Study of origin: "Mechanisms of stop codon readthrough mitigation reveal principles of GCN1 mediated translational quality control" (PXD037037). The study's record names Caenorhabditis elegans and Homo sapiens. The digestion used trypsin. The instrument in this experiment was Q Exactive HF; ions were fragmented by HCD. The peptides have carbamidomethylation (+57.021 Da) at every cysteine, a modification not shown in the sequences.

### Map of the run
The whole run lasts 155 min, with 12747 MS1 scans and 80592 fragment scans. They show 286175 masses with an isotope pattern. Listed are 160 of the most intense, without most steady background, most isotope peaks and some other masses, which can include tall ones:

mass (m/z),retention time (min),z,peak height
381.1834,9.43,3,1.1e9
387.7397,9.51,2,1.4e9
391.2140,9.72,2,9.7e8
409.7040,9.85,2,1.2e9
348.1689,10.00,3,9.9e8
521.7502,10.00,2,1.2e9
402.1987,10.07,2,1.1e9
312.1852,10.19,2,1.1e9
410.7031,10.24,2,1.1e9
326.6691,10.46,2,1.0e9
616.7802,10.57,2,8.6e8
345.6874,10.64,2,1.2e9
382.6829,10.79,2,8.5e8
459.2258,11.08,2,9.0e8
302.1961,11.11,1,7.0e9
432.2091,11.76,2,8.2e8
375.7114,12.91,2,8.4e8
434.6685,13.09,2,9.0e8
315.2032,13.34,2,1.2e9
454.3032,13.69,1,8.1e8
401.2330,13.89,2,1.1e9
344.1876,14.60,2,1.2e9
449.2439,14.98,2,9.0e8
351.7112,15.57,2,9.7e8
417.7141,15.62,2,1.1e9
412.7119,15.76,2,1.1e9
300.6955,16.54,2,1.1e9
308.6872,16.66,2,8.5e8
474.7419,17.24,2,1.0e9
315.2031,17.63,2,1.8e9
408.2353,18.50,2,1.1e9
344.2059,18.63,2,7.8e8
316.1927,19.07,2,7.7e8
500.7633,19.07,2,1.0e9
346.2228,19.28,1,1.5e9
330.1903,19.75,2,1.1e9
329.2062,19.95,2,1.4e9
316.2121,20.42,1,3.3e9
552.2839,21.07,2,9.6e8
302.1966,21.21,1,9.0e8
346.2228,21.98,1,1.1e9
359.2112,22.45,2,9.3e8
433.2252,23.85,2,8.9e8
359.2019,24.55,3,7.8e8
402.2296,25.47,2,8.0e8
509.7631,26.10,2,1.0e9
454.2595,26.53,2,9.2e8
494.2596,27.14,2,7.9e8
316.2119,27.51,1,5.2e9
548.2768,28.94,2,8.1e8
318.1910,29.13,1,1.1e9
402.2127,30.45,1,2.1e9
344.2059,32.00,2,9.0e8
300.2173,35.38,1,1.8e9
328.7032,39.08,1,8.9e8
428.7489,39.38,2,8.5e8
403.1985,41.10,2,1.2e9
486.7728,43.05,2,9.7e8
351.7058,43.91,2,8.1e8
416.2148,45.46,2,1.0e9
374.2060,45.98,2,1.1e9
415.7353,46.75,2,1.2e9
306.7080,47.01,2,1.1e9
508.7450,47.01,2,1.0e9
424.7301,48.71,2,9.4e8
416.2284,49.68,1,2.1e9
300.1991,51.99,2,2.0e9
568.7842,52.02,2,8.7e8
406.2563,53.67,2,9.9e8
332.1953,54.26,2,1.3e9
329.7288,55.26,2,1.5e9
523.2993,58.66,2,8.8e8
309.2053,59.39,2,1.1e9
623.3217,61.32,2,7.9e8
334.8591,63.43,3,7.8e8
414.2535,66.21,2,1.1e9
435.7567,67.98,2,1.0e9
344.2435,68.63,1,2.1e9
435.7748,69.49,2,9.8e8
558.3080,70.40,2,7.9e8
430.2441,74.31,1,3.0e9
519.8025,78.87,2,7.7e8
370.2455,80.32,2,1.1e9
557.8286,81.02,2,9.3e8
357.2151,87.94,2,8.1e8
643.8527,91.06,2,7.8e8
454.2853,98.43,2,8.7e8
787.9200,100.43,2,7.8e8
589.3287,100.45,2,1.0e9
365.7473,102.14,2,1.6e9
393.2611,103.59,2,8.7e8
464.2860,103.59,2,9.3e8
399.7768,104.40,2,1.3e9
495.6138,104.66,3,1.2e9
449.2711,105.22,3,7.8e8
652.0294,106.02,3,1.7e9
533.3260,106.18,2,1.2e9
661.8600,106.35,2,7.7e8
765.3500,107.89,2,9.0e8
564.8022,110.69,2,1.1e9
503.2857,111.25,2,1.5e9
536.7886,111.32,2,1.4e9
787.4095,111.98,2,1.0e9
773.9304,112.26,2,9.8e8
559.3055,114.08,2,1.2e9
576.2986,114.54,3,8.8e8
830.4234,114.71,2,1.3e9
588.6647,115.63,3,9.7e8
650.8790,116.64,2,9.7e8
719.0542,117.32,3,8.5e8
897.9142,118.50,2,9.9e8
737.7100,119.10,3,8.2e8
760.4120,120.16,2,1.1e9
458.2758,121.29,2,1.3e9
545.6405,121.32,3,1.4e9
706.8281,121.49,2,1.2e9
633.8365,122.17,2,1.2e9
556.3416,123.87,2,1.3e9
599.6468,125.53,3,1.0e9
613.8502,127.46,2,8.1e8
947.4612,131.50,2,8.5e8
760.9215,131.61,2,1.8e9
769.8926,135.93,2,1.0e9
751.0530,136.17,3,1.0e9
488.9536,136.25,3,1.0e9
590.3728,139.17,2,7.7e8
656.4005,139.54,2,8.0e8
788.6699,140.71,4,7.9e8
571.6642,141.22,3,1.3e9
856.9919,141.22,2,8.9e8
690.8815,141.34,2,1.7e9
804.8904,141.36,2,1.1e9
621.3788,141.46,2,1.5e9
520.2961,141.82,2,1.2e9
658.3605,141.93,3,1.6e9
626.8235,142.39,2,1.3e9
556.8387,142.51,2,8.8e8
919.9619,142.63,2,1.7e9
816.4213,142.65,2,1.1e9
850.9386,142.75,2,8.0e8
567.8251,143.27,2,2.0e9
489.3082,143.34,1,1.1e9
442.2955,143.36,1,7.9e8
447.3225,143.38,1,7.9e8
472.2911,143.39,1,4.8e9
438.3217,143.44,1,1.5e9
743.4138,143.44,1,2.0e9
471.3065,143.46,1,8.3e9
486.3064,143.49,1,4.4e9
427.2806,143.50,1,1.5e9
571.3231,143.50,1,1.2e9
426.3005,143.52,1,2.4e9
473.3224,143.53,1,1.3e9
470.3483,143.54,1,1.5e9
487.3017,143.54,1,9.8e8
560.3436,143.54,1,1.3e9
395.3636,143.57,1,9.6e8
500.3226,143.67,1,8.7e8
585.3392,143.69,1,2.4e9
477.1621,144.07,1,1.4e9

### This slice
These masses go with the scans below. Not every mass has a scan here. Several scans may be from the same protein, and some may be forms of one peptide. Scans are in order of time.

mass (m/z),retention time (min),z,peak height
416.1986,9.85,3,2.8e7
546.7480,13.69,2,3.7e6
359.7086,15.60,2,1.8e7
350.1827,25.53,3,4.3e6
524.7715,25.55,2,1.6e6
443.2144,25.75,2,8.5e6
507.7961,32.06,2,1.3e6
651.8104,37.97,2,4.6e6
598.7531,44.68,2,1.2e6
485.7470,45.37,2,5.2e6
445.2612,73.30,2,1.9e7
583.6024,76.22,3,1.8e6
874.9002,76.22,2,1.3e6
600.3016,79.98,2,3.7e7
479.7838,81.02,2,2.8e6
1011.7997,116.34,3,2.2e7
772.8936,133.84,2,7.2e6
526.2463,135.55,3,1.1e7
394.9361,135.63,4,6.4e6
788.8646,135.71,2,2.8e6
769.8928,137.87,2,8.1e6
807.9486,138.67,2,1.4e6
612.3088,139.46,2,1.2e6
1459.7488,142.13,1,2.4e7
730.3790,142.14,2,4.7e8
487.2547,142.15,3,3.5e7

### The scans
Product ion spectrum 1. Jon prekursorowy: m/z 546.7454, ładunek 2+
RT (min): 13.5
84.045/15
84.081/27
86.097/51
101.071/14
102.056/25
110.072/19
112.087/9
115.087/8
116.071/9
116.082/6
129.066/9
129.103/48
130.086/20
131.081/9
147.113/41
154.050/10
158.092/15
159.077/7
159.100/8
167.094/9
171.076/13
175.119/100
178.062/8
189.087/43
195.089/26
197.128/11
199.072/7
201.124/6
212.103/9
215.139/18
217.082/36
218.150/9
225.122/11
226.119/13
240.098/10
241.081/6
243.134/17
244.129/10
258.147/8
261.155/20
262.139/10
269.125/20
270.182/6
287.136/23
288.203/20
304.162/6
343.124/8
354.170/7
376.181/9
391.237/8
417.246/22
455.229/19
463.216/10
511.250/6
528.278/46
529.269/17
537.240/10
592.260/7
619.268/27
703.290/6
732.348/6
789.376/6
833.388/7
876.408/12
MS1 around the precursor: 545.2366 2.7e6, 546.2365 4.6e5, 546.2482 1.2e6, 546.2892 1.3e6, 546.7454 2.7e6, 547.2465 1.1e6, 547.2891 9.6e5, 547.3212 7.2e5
Peak annotations:
147.113,y1
261.155,y2
376.181,y3
619.268,y6
732.348,y7
789.376,y8
876.408,y9
217.082,b2
129.103,y1-18
130.086,y1-17
244.129,y2-17
199.072,b2-18
343.124,b4-18
189.087,a2
258.147,int SGI
84.045,imm(E-18)
84.081,imm(K-17)
86.097,imm(L/I)
102.056,imm(E)
Peptide call: SESGIGGEDNK
Estimated probability: 0.99
Protein: Solute carrier family 25 member 46 (slc-25a46, Q9U2J0)

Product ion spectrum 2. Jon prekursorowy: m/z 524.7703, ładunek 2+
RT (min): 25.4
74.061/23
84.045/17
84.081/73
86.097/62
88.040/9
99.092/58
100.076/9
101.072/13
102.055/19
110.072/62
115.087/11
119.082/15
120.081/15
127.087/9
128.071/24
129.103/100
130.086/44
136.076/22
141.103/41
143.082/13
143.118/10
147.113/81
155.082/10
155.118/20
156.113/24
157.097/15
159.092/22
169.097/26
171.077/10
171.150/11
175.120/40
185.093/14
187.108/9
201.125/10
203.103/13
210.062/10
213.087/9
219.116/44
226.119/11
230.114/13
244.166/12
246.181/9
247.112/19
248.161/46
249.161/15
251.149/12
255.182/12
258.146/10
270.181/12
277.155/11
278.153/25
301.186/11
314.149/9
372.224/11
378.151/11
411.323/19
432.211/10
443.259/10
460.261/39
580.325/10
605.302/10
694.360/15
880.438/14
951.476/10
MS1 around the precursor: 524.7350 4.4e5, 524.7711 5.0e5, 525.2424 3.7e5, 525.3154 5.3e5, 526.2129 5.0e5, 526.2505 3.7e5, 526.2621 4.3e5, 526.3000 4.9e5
Peak annotations:
147.113,y1
244.166,y2
301.186,y3
372.224,y4
443.259,y5
580.325,y6
694.360,y7
880.438,y8
951.476,y9
169.097,b2
129.103,y1-18
130.086,y1-17
432.211,y8-17(2+)
141.103,a2
226.119,int AGP
84.081,imm(K-17)
110.072,imm(H)
159.092,imm(W)
Peptide call: PAWNHAAGPK
Estimated probability: 0.99
Protein: Probable mitochondrial pyruvate carrier 2 (mpc-2, O01578)

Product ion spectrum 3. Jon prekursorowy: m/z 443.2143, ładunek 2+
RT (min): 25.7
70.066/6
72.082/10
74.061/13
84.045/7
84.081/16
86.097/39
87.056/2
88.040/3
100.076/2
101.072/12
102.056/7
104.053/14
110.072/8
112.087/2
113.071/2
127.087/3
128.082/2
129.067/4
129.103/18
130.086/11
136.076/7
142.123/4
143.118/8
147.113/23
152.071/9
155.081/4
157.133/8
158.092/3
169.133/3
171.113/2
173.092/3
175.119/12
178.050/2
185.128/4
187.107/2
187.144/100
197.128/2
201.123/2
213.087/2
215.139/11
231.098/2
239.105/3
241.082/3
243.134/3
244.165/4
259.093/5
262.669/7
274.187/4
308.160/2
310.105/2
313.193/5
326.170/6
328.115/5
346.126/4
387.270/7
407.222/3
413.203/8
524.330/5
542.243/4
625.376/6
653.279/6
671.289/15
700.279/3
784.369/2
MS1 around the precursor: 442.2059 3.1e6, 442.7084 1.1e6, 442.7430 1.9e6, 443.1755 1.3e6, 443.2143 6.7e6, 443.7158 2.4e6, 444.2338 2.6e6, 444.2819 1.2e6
Peak annotations: -
Peptide call: no reliable match

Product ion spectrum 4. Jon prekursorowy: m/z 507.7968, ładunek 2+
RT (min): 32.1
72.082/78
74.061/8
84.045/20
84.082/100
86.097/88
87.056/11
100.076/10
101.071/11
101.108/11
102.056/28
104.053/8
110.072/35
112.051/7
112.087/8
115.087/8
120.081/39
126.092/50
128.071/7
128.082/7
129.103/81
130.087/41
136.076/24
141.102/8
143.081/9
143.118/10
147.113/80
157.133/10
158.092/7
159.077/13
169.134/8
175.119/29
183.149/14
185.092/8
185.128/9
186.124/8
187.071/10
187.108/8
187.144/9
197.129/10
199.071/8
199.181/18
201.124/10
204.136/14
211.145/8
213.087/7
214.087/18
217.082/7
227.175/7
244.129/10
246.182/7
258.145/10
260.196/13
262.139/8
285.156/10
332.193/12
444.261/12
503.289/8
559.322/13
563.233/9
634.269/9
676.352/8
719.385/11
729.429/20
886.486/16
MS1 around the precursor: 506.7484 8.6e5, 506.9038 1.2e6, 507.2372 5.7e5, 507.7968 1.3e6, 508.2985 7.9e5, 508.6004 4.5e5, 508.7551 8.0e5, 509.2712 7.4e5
Peak annotations:
147.113,y1
246.182,y2
676.352,y6
886.486,y8
129.103,y1-18
130.087,y1-17
101.108,a1
72.082,imm(V)
84.045,imm(E-18)
84.082,imm(K-17)
86.097,imm(L/I)
102.056,imm(E)
Peptide call: KPIDESVVK
Estimated probability: 0.95
Protein: DNA polymerase (pola-1, C7IVS4)

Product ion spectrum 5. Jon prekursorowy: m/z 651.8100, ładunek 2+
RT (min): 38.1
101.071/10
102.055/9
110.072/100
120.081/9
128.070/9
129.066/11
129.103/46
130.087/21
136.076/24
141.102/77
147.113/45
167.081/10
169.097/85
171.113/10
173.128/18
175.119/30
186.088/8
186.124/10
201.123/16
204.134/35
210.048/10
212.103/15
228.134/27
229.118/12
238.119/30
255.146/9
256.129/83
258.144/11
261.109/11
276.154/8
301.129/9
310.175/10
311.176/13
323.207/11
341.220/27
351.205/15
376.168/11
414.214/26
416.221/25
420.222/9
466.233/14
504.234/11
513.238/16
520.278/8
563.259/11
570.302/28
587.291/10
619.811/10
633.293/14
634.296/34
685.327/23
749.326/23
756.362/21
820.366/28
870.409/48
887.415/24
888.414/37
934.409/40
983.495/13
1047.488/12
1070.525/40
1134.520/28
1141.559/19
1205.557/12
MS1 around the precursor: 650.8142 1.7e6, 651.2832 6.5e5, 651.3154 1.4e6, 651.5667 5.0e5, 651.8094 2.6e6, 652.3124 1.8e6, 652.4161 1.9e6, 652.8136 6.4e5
Peak annotations:
175.119,y1
416.221,y4
563.259,y5
634.296,y6
749.326,y7
820.366,y8
934.409,y9
1047.488,y10
1134.520,y11
1205.557,y12
169.097,b2
256.129,b3
570.302,y6-64
685.327,y7-64
756.362,y8-64
870.409,y9-64
983.495,y10-64
1070.525,y11-64
1141.559,y12-64
238.119,b3-18
351.205,b4-18
466.233,b5-17
141.102,a2
228.134,a3
619.811,parent-64(2+)
Peptide call: PASLNADAM(+15.99)GPSR
Estimated probability: 0.98
Protein: Endonuclease G, mitochondrial (cps-6, Q95NM6)

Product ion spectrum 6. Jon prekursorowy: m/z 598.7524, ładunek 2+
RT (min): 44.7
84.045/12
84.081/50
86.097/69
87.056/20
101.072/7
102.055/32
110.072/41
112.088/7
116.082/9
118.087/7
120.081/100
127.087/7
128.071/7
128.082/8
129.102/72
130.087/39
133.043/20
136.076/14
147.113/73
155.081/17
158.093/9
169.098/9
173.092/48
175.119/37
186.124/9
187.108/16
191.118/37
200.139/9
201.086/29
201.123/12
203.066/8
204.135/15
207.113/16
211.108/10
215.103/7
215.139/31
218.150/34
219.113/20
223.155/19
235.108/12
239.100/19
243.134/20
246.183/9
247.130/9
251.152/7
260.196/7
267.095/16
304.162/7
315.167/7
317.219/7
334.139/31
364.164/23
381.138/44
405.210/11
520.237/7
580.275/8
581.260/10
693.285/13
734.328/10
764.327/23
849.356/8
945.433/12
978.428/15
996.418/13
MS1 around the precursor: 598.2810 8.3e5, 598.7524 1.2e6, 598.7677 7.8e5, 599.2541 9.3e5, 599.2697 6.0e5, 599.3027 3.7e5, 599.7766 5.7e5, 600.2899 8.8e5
Peak annotations:
147.113,y1
246.183,y2
734.328,y6
849.356,y7
996.418,y8
201.086,b2
129.102,y1-18
130.087,y1-17
173.092,a2
84.045,imm(E-18)
84.081,imm(K-17)
102.055,imm(E)
120.081,imm(F)
Peptide call: AEFDDDEEVK
Estimated probability: 0.99
Protein: DNA polymerase (pola-1, C7IVS4)

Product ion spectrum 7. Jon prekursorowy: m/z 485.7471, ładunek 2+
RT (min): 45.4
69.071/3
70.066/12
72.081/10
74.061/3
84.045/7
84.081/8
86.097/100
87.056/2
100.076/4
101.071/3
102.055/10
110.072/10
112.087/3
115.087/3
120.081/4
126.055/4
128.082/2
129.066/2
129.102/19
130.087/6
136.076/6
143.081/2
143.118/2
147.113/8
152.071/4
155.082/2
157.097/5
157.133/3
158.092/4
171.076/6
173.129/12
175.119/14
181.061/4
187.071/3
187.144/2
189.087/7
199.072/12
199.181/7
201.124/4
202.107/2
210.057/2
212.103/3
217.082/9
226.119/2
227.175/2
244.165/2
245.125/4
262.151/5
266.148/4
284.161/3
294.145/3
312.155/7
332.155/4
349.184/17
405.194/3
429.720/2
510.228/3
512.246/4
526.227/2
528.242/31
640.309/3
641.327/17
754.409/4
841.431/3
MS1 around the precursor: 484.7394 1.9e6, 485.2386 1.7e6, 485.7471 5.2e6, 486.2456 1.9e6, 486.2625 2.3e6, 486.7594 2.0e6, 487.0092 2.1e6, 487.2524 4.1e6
Peak annotations: -
Peptide call: not identified

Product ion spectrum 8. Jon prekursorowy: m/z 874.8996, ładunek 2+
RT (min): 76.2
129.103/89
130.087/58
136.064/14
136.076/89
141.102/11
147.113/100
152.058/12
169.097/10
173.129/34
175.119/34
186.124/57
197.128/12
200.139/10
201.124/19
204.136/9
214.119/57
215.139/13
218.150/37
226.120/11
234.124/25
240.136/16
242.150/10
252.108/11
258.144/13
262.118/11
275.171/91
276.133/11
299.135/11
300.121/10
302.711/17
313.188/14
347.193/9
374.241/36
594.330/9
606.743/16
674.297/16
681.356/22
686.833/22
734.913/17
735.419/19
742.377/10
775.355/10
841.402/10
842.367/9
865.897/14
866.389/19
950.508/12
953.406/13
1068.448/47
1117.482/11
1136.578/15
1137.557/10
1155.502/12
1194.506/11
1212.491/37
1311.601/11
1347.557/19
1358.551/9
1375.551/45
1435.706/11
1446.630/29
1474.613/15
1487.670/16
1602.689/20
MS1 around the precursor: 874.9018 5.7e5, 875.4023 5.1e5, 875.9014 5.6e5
Peak annotations:
147.113,y1
218.150,y2
275.171,y3
374.241,y4
594.330,y6
681.356,y7
686.833,y13(2+)
1487.670,y14
262.118,b2
953.406,b8
1068.448,b9
1212.491,b11
606.743,b11(2+)
1375.551,b12
1474.613,b13
1602.689,b15
129.103,y1-18
130.087,y1-17
200.139,y2-18
201.124,y2-17
258.144,y3-17
1358.551,b12-17
234.124,a2
1347.557,a12
1446.630,a13
865.897,parent-18(2+)
866.389,parent-17(2+)
136.076,imm(Y)
Peptide call: NFDSDRFADSGYVGAK
Estimated probability: 0.99
Protein: RRP15-like protein (F53E10.6, P91318)

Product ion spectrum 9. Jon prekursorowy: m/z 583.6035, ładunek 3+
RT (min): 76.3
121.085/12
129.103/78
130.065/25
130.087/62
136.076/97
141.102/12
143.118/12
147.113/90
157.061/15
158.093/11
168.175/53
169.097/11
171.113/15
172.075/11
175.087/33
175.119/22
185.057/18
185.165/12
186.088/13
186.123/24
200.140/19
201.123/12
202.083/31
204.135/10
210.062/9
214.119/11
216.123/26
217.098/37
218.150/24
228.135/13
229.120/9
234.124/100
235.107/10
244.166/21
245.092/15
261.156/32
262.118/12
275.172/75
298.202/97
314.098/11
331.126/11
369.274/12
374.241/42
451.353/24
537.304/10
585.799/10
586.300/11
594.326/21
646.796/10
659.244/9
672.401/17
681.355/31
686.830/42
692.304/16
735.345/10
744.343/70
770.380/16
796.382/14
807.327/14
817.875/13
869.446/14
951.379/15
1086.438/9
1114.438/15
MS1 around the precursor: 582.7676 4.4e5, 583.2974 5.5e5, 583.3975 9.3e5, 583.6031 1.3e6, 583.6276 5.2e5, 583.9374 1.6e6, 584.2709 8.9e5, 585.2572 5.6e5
The same neutral mass as scan 8, at another charge and at about the same time. Shared peaks include that scan's b2, y1, y2, y3, y4, y6, y7 and y13(2+).
Peak annotations:
147.113,y1
218.150,y2
275.172,y3
374.241,y4
537.304,y5
594.326,y6
681.355,y7
796.382,y8
585.799,y11(2+)
686.830,y13(2+)
744.343,y14(2+)
817.875,y15(2+)
262.118,b2
129.103,y1-18
130.087,y1-17
200.140,y2-18
201.123,y2-17
735.345,y14-18(2+)
245.092,b2-17
234.124,a2
228.135,int VGA
331.126,int ADSG
136.076,imm(Y)
586.300,y11(2+) iso1
Peptide call: NFDSDRFADSGYVGAK
Estimated probability: 0.99
Protein: RRP15-like protein (F53E10.6, P91318)

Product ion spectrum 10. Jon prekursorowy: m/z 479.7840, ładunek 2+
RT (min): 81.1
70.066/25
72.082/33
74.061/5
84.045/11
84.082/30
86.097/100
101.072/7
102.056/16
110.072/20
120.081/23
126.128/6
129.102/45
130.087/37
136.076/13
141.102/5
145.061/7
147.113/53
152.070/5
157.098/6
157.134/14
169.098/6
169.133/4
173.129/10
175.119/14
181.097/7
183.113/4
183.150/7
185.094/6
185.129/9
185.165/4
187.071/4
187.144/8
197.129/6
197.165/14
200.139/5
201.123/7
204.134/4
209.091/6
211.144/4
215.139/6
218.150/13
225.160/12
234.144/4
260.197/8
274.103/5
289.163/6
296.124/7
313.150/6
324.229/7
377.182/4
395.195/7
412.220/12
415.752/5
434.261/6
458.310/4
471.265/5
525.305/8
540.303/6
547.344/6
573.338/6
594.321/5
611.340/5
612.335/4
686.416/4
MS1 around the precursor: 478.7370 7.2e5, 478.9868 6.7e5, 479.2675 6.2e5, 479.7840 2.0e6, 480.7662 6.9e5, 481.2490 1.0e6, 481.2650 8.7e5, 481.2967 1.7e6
Peak annotations:
147.113,y1
260.197,y2
434.261,y4
547.344,y5
412.220,b4
525.305,b5
612.335,b6
129.102,y1-18
130.087,y1-17
395.195,b4-17
594.321,b6-18
471.265,parent-17(2+)
324.229,int PLL
70.066,imm(P)
84.082,imm(K-17)
86.097,imm(L/I)
Peptide call: SNPLLSSLK
Estimated probability: 0.75
Close rivals: PLNSITVSK (confidence 0.05)
More than one sequence is compatible with the scan.
Protein: WSN domain-containing protein (C18F10.2, Q18098), if the peptide is right

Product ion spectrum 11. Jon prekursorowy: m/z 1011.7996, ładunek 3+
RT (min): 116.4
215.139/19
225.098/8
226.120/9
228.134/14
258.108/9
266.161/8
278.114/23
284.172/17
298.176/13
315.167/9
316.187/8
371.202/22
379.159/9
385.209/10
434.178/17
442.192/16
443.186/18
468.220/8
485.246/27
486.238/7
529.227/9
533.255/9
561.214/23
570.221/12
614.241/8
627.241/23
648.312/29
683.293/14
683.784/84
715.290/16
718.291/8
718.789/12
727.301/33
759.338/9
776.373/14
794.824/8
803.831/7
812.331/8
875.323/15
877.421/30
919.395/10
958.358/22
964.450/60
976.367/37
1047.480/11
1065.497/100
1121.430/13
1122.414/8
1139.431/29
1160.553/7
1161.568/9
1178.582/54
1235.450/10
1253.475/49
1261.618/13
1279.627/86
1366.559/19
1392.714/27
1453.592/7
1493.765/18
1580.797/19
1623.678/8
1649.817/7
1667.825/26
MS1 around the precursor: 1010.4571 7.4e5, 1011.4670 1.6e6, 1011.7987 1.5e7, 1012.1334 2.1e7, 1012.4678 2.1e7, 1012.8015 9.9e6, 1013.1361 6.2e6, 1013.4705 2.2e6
Peak annotations:
284.172,y2
371.202,y3
485.246,y4
648.312,y5
776.373,y6
877.421,y7
964.450,y8
1065.497,y9
533.255,y9(2+)
1178.582,y10
1279.627,y11
1392.714,y12
1493.765,y13
1580.797,y14
1667.825,y15
442.192,b4
529.227,b5
715.290,b7
875.323,b8
976.367,b9
1139.431,b10
1253.475,b11
1366.559,b12
1453.592,b13
266.161,y2-18
468.220,y4-17
759.338,y6-17
1047.480,y9-18
1161.568,y10-17
1261.618,y11-18
1649.817,y15-18
958.358,b9-18
1121.430,b10-18
1122.414,b10-17
1623.678,b15-18
215.139,int TL
225.098,int SH
228.134,int NL
278.114,int YN
298.176,int TLT-18
315.167,int NLS
316.187,int TLT
379.159,int TYN
Peptide call: PTQN(+0.98)SADCTYNLSSTLTLTSTQYNSHK
Estimated probability: 0.45
Close rivals: TPQN(+0.98)SADCTYNLSSTLTLTSTQYNSHK (confidence 0.25)
These differ by one swap of neighbours.

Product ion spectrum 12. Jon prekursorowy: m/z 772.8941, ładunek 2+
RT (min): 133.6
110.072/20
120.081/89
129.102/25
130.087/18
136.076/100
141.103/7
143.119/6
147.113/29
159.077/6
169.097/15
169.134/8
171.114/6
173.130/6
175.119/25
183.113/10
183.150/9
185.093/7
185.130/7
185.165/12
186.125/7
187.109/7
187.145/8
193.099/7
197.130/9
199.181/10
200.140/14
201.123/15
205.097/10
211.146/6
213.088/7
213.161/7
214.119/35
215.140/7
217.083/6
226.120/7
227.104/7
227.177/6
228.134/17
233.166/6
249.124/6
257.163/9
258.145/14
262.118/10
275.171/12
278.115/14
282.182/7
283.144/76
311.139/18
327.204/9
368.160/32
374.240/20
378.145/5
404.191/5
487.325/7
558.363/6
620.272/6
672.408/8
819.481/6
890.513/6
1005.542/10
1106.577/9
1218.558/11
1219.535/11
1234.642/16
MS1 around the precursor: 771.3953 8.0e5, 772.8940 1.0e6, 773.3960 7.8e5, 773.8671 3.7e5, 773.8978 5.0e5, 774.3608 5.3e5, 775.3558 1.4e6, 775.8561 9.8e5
Peak annotations:
147.113,y1
275.171,y2
374.240,y3
487.325,y4
558.363,y5
672.408,y6
819.481,y7
890.513,y8
1005.542,y9
1106.577,y10
1234.642,y12
311.139,b2
368.160,b3
129.102,y1-18
130.087,y1-17
257.163,y2-18
258.145,y2-17
283.144,a2
185.130,int AI
185.165,int IV-28
200.140,int VQ-28
205.097,int FG
213.161,int IV
217.083,int TD
228.134,int VQ
262.118,int FN
404.191,int AFNA
120.081,imm(F)
136.076,imm(Y)
Peptide call: YFGATDAFNAIVQK
Estimated probability: 0.99
Protein: Phosphoprotein (C05C12.5, Q17648)

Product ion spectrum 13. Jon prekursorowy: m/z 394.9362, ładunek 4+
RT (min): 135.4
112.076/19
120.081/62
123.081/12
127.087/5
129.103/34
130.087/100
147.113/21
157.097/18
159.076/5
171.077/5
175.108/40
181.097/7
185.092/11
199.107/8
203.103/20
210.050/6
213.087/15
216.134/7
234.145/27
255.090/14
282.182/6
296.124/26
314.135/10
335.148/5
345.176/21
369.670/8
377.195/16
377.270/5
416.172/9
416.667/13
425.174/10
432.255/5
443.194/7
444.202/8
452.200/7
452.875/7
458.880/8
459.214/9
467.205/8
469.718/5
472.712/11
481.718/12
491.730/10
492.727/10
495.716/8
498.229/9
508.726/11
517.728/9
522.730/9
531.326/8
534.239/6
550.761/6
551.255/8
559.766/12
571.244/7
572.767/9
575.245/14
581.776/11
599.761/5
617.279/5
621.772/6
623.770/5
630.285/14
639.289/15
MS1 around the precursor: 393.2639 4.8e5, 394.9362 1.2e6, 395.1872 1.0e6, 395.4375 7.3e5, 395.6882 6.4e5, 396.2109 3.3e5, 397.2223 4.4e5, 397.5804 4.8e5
Peak annotations:
147.113,y1
234.145,y2
425.174,y7(2+)
481.718,y8(2+)
581.776,y10(2+)
639.289,y11(2+)
203.103,b2
129.103,y1-18
130.087,y1-17
216.134,y2-18
416.172,y7-18(2+)
416.667,y7-17(2+)
472.712,y8-18(2+)
572.767,y10-18(2+)
630.285,y11-18(2+)
185.092,b2-18
175.108,a2
181.097,int TP-18
199.107,int TP
213.087,int PD
296.124,int TPD-18
314.135,int TPD
120.081,imm(F)
Peptide call: TTPDTVIPFGFESK + a calcium ion in place of two protons (+37.947 Da) (site open)
Estimated probability: 0.90
Protein: Small ribosomal subunit protein eS24 (rps-24, Q1XFY9)

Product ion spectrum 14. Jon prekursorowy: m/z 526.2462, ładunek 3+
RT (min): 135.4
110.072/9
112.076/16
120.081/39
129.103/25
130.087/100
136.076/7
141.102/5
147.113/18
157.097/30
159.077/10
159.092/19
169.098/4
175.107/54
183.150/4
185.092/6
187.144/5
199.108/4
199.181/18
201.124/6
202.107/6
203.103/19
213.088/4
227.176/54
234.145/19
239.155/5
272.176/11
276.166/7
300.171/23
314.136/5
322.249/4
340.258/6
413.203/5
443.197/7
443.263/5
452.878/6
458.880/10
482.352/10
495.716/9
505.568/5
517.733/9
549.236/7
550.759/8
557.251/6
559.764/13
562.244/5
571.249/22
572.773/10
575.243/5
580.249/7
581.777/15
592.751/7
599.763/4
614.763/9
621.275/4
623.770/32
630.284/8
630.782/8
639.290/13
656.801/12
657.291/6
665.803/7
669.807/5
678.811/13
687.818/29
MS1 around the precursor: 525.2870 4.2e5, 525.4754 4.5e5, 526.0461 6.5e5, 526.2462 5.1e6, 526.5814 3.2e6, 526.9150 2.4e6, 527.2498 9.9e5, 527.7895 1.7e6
Peak annotations:
147.113,y1
234.145,y2
581.777,y10(2+)
639.290,y11(2+)
687.818,y12(2+)
458.880,y12(3+)
203.103,b2
129.103,y1-18
130.087,y1-17
572.773,y10-18(2+)
630.284,y11-18(2+)
630.782,y11-17(2+)
678.811,y12-18(2+)
185.092,b2-18
175.107,a2
199.108,int TP
201.124,int TV
213.088,int PD
314.136,int TPD
413.203,int PDTV
120.081,imm(F)
Peptide call: TTPDTVIPFGFESK and a calcium ion in place of two protons (+37.947 Da), position not fixed by the fragments
Estimated probability: 0.40
Protein: Small ribosomal subunit protein eS24 (rps-24, Q1XFY9), if the peptide is right

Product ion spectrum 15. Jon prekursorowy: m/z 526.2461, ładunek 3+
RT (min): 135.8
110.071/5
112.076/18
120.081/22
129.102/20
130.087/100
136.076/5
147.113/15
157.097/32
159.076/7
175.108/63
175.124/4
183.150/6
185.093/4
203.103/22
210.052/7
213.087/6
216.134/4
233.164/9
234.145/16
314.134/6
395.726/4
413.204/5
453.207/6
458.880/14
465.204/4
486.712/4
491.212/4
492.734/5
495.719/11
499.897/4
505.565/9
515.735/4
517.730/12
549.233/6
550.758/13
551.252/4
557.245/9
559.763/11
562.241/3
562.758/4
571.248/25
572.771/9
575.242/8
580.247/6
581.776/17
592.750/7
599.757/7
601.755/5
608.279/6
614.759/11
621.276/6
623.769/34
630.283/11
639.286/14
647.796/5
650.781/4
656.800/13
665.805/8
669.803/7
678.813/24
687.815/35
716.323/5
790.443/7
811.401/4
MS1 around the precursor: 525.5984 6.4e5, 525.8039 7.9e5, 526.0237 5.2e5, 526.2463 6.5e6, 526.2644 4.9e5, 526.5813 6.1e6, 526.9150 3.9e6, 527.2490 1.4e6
Peak annotations:
147.113,y1
234.145,y2
581.776,y10(2+)
639.286,y11(2+)
687.815,y12(2+)
458.880,y12(3+)
203.103,b2
129.102,y1-18
130.087,y1-17
216.134,y2-18
572.771,y10-18(2+)
630.283,y11-18(2+)
678.813,y12-18(2+)
185.093,b2-18
175.108,a2
213.087,int PD
314.134,int TPD
413.204,int PDTV
120.081,imm(F)
Peptide call: TTPDTVIPFGFESK and a calcium ion in place of two protons (+37.947 Da), position not fixed by the fragments
Estimated probability: 0.35
Protein: Small ribosomal subunit protein eS24 (rps-24, Q1XFY9), if the peptide is right

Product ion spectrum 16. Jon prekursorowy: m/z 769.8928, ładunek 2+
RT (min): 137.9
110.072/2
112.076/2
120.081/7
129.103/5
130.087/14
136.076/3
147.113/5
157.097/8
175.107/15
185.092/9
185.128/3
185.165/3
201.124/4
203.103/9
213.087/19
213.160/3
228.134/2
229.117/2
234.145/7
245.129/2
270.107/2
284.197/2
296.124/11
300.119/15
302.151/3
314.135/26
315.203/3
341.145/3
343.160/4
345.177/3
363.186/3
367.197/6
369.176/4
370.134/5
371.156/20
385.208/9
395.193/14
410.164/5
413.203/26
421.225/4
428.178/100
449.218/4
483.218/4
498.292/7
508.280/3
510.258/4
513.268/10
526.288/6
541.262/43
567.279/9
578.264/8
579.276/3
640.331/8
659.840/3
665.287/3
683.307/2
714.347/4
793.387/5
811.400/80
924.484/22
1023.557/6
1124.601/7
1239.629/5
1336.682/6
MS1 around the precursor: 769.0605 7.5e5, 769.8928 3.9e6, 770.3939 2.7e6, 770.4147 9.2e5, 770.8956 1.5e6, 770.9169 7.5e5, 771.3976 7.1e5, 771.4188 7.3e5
Compared with scan 13, this peptide measures about 37.94 Da lighter. Recurring here: that scan's b2, y1 and y2.
Peak annotations:
147.113,y1
234.145,y2
363.186,y3
510.258,y4
567.279,y5
714.347,y6
811.400,y7
924.484,y8
1023.557,y9
1124.601,y10
1239.629,y11
1336.682,y12
203.103,b2
129.103,y1-18
130.087,y1-17
345.177,y3-18
793.387,y7-18
659.840,y12-18(2+)
185.092,b2-18
175.107,a2
296.124,int TPD-18
302.151,int PFG
314.135,int TPD
413.203,int PDTV
449.218,int PFGF
526.288,int PDTVI
578.264,int PFGFE
120.081,imm(F)
Peptide call: TTPDTVIPFGFESK
Estimated probability: 0.99
Protein: Small ribosomal subunit protein eS24 (rps-24, Q1XFY9)

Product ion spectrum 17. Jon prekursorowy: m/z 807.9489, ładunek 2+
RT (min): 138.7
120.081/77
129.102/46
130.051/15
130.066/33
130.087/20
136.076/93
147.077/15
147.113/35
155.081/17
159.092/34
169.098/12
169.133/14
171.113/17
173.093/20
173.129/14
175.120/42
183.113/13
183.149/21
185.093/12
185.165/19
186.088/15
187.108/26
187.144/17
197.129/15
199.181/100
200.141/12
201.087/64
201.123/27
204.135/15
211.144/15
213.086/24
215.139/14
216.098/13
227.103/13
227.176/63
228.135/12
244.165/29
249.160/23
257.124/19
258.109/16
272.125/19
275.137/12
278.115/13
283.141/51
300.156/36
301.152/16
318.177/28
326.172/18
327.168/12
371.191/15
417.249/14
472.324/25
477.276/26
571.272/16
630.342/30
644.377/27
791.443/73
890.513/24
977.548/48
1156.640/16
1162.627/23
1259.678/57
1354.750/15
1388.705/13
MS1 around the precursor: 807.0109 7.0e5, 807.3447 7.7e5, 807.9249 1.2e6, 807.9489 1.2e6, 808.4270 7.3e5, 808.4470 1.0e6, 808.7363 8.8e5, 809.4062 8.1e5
Peak annotations:
175.120,y1
472.324,y4
644.377,y6
791.443,y7
890.513,y8
977.548,y9
1162.627,y11
1259.678,y12
630.342,y12(2+)
227.176,b2
199.181,a2
272.125,int GDV
283.141,int PGQ
371.191,int GDVV
120.081,imm(F)
Peptide call: LIEPGQSVFGDVVVR
Estimated probability: 0.99
Protein: GPI mannosyltransferase pigv-1 (pigv-1, O02164)

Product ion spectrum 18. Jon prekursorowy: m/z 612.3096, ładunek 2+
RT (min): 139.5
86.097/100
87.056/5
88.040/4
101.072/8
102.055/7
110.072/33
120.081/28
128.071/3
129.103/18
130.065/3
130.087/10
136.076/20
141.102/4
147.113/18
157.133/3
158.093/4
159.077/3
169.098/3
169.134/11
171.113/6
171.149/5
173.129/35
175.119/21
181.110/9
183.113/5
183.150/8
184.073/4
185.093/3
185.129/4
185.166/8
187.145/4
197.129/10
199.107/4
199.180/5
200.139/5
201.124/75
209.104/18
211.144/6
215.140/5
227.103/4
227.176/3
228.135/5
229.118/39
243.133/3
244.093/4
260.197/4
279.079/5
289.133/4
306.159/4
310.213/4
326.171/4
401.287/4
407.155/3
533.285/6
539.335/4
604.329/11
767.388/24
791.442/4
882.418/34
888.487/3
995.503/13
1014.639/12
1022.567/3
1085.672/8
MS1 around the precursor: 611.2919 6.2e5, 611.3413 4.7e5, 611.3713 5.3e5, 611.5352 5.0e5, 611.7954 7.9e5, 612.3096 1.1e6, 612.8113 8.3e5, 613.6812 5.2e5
Peak annotations:
175.119,y1
306.159,y2
533.285,y4
604.329,y5
767.388,y6
882.418,y7
995.503,y8
229.118,b2
158.093,y1-17
289.133,y2-17
88.040,a1
201.124,a2
199.180,int LI-28
200.139,int NI-28
227.176,int LI
228.135,int NI
86.097,imm(L/I)
87.056,imm(N)
136.076,imm(Y)
Peptide call: DLIDYANIMR
Estimated probability: 0.99
Protein: Amino acid transporter transmembrane domain-containing protein (slc-36.1, O45936)

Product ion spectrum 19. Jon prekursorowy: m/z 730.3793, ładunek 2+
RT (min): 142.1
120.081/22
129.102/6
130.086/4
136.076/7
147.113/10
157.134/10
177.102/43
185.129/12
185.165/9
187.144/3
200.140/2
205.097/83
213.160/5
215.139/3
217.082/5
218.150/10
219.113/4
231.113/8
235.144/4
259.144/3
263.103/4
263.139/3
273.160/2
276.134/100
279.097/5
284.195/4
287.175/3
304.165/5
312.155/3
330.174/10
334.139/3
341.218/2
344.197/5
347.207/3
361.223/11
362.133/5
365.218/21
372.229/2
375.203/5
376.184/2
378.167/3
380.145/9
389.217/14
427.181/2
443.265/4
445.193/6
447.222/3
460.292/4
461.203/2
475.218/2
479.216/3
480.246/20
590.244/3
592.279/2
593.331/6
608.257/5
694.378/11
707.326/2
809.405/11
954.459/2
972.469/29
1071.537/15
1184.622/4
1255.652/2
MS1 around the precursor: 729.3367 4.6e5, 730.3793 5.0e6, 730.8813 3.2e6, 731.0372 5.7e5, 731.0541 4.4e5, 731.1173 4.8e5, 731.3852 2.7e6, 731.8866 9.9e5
Peak annotations:
147.113,y1
218.150,y2
365.218,y3
480.246,y4
593.331,y5
694.378,y6
809.405,y7
972.469,y8
1071.537,y9
1184.622,y10
1255.652,y11
205.097,b2
276.134,b3
389.217,b4
129.102,y1-18
130.086,y1-17
200.140,y2-18
347.207,y3-18
954.459,y8-18
177.102,a2
361.223,a4
157.134,int AL-28
185.129,int AL
185.165,int LV-28
187.144,int TI-28
213.160,int LV
215.139,int TI
217.082,int DT
219.113,int FA
235.144,int VY-28
263.103,int DF
263.139,int VY
279.097,int YD
284.195,int ALV
334.139,int DFA
362.133,int YDT-18
378.167,int VYD
380.145,int YDT
445.193,int DTID
447.222,int IDFA
479.216,int VYDT
120.081,imm(F)
136.076,imm(Y)
Peptide call: GFALVYDTIDFAK
Estimated probability: 0.99
Protein: Small ribosomal subunit protein eS24 (rps-24, Q1XFY9)

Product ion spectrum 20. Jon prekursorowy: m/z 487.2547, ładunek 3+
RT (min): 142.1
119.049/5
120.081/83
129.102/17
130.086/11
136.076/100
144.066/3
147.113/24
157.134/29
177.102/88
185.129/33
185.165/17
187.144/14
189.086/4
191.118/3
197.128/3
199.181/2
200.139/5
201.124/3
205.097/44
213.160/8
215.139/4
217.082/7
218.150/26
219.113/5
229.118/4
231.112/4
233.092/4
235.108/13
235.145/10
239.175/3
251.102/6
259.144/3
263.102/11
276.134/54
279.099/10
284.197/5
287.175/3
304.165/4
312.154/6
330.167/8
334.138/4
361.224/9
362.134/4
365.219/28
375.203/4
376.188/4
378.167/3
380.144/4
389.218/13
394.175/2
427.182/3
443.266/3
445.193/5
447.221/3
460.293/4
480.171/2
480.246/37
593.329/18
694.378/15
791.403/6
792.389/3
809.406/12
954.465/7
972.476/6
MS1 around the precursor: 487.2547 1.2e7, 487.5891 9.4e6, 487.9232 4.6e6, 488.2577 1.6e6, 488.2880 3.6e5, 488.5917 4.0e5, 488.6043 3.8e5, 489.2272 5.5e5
The same neutral mass as scan 19, in a different charge state and at about the same time. The peaks in common include that scan's y1, y2, y3, y4, y5, y6, y7 and y8.
Peak annotations:
147.113,y1
218.150,y2
365.219,y3
480.246,y4
593.329,y5
694.378,y6
809.406,y7
972.476,y8
205.097,b2
276.134,b3
389.218,b4
129.102,y1-18
130.086,y1-17
200.139,y2-18
201.124,y2-17
954.465,y8-18
177.102,a2
361.224,a4
157.134,int AL-28
185.129,int AL
185.165,int LV-28
187.144,int TI-28
189.086,int DT-28
191.118,int FA-28
197.128,int TI-18
213.160,int LV
215.139,int TI
217.082,int DT
219.113,int FA
229.118,int ID
235.108,int DF-28
251.102,int YD-28
263.102,int DF
279.099,int YD
284.197,int ALV
312.154,int DTI-18
330.167,int DTI
334.138,int DFA
362.134,int YDT-18
376.188,int IDF
378.167,int VYD
380.144,int YDT
445.193,int DTID
447.221,int IDFA
120.081,imm(F)
136.076,imm(Y)
Peptide call: GFALVYDTIDFAK
Estimated probability: 0.99
Protein: Small ribosomal subunit protein eS24 (rps-24, Q1XFY9)

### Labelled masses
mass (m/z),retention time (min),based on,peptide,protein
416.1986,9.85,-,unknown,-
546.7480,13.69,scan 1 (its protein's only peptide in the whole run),SESGIGGEDNK,slc-25a46 (rests on one peptide)
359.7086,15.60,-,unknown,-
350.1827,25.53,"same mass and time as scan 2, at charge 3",PAWNHAAGPK,mpc-2
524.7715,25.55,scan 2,PAWNHAAGPK,mpc-2
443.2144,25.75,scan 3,unknown,-
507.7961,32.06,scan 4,KPIDESVVK,pola-1
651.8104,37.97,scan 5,PASLNADAM(+15.99)GPSR,cps-6
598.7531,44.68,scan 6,AEFDDDEEVK,pola-1
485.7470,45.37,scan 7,unknown,-
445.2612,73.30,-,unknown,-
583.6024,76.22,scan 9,NFDSDRFADSGYVGAK,F53E10.6
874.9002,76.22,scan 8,NFDSDRFADSGYVGAK,F53E10.6
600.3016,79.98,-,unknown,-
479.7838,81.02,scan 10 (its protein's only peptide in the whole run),SNPLLSSLK (uncertain),"C18F10.2, if the peptide is right (rests on one peptide)"
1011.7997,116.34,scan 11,PTQN(+0.98)SADCTYNLSSTLTLTSTQYNSHK (only a guess),-
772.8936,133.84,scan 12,YFGATDAFNAIVQK,C05C12.5
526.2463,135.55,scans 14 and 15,TTPDTVIPFGFESK with a calcium ion in place of two protons (+37.947 Da) (unlocalised) (only a guess),"rps-24, if the peptide is right"
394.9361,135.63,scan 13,"TTPDTVIPFGFESK plus a calcium ion in place of two protons (+37.947 Da), site not determined",rps-24
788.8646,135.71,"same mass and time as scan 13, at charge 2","TTPDTVIPFGFESK, carrying a calcium ion in place of two protons (+37.947 Da) at an undetermined site",rps-24
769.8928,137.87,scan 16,TTPDTVIPFGFESK,rps-24
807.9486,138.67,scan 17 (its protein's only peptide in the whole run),LIEPGQSVFGDVVVR,pigv-1 (rests on one peptide)
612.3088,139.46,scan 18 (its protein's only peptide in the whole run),DLIDYANIMR,slc-36.1 (rests on one peptide)
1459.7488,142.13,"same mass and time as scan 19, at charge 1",GFALVYDTIDFAK,rps-24
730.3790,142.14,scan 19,GFALVYDTIDFAK,rps-24
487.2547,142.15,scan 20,GFALVYDTIDFAK,rps-24

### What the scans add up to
- Scans 4 and 6: 2 peptides of DNA polymerase (pola-1, C7IVS4). These scans cover residues 137-155 of its 1456 residues.
- Scans 13, 16, 19 and 20: 2 peptides of Small ribosomal subunit protein eS24 (rps-24, Q1XFY9). These scans cover residues 50-63 and 71-83 of its 131 residues. Scans 14 and 15 may belong here too.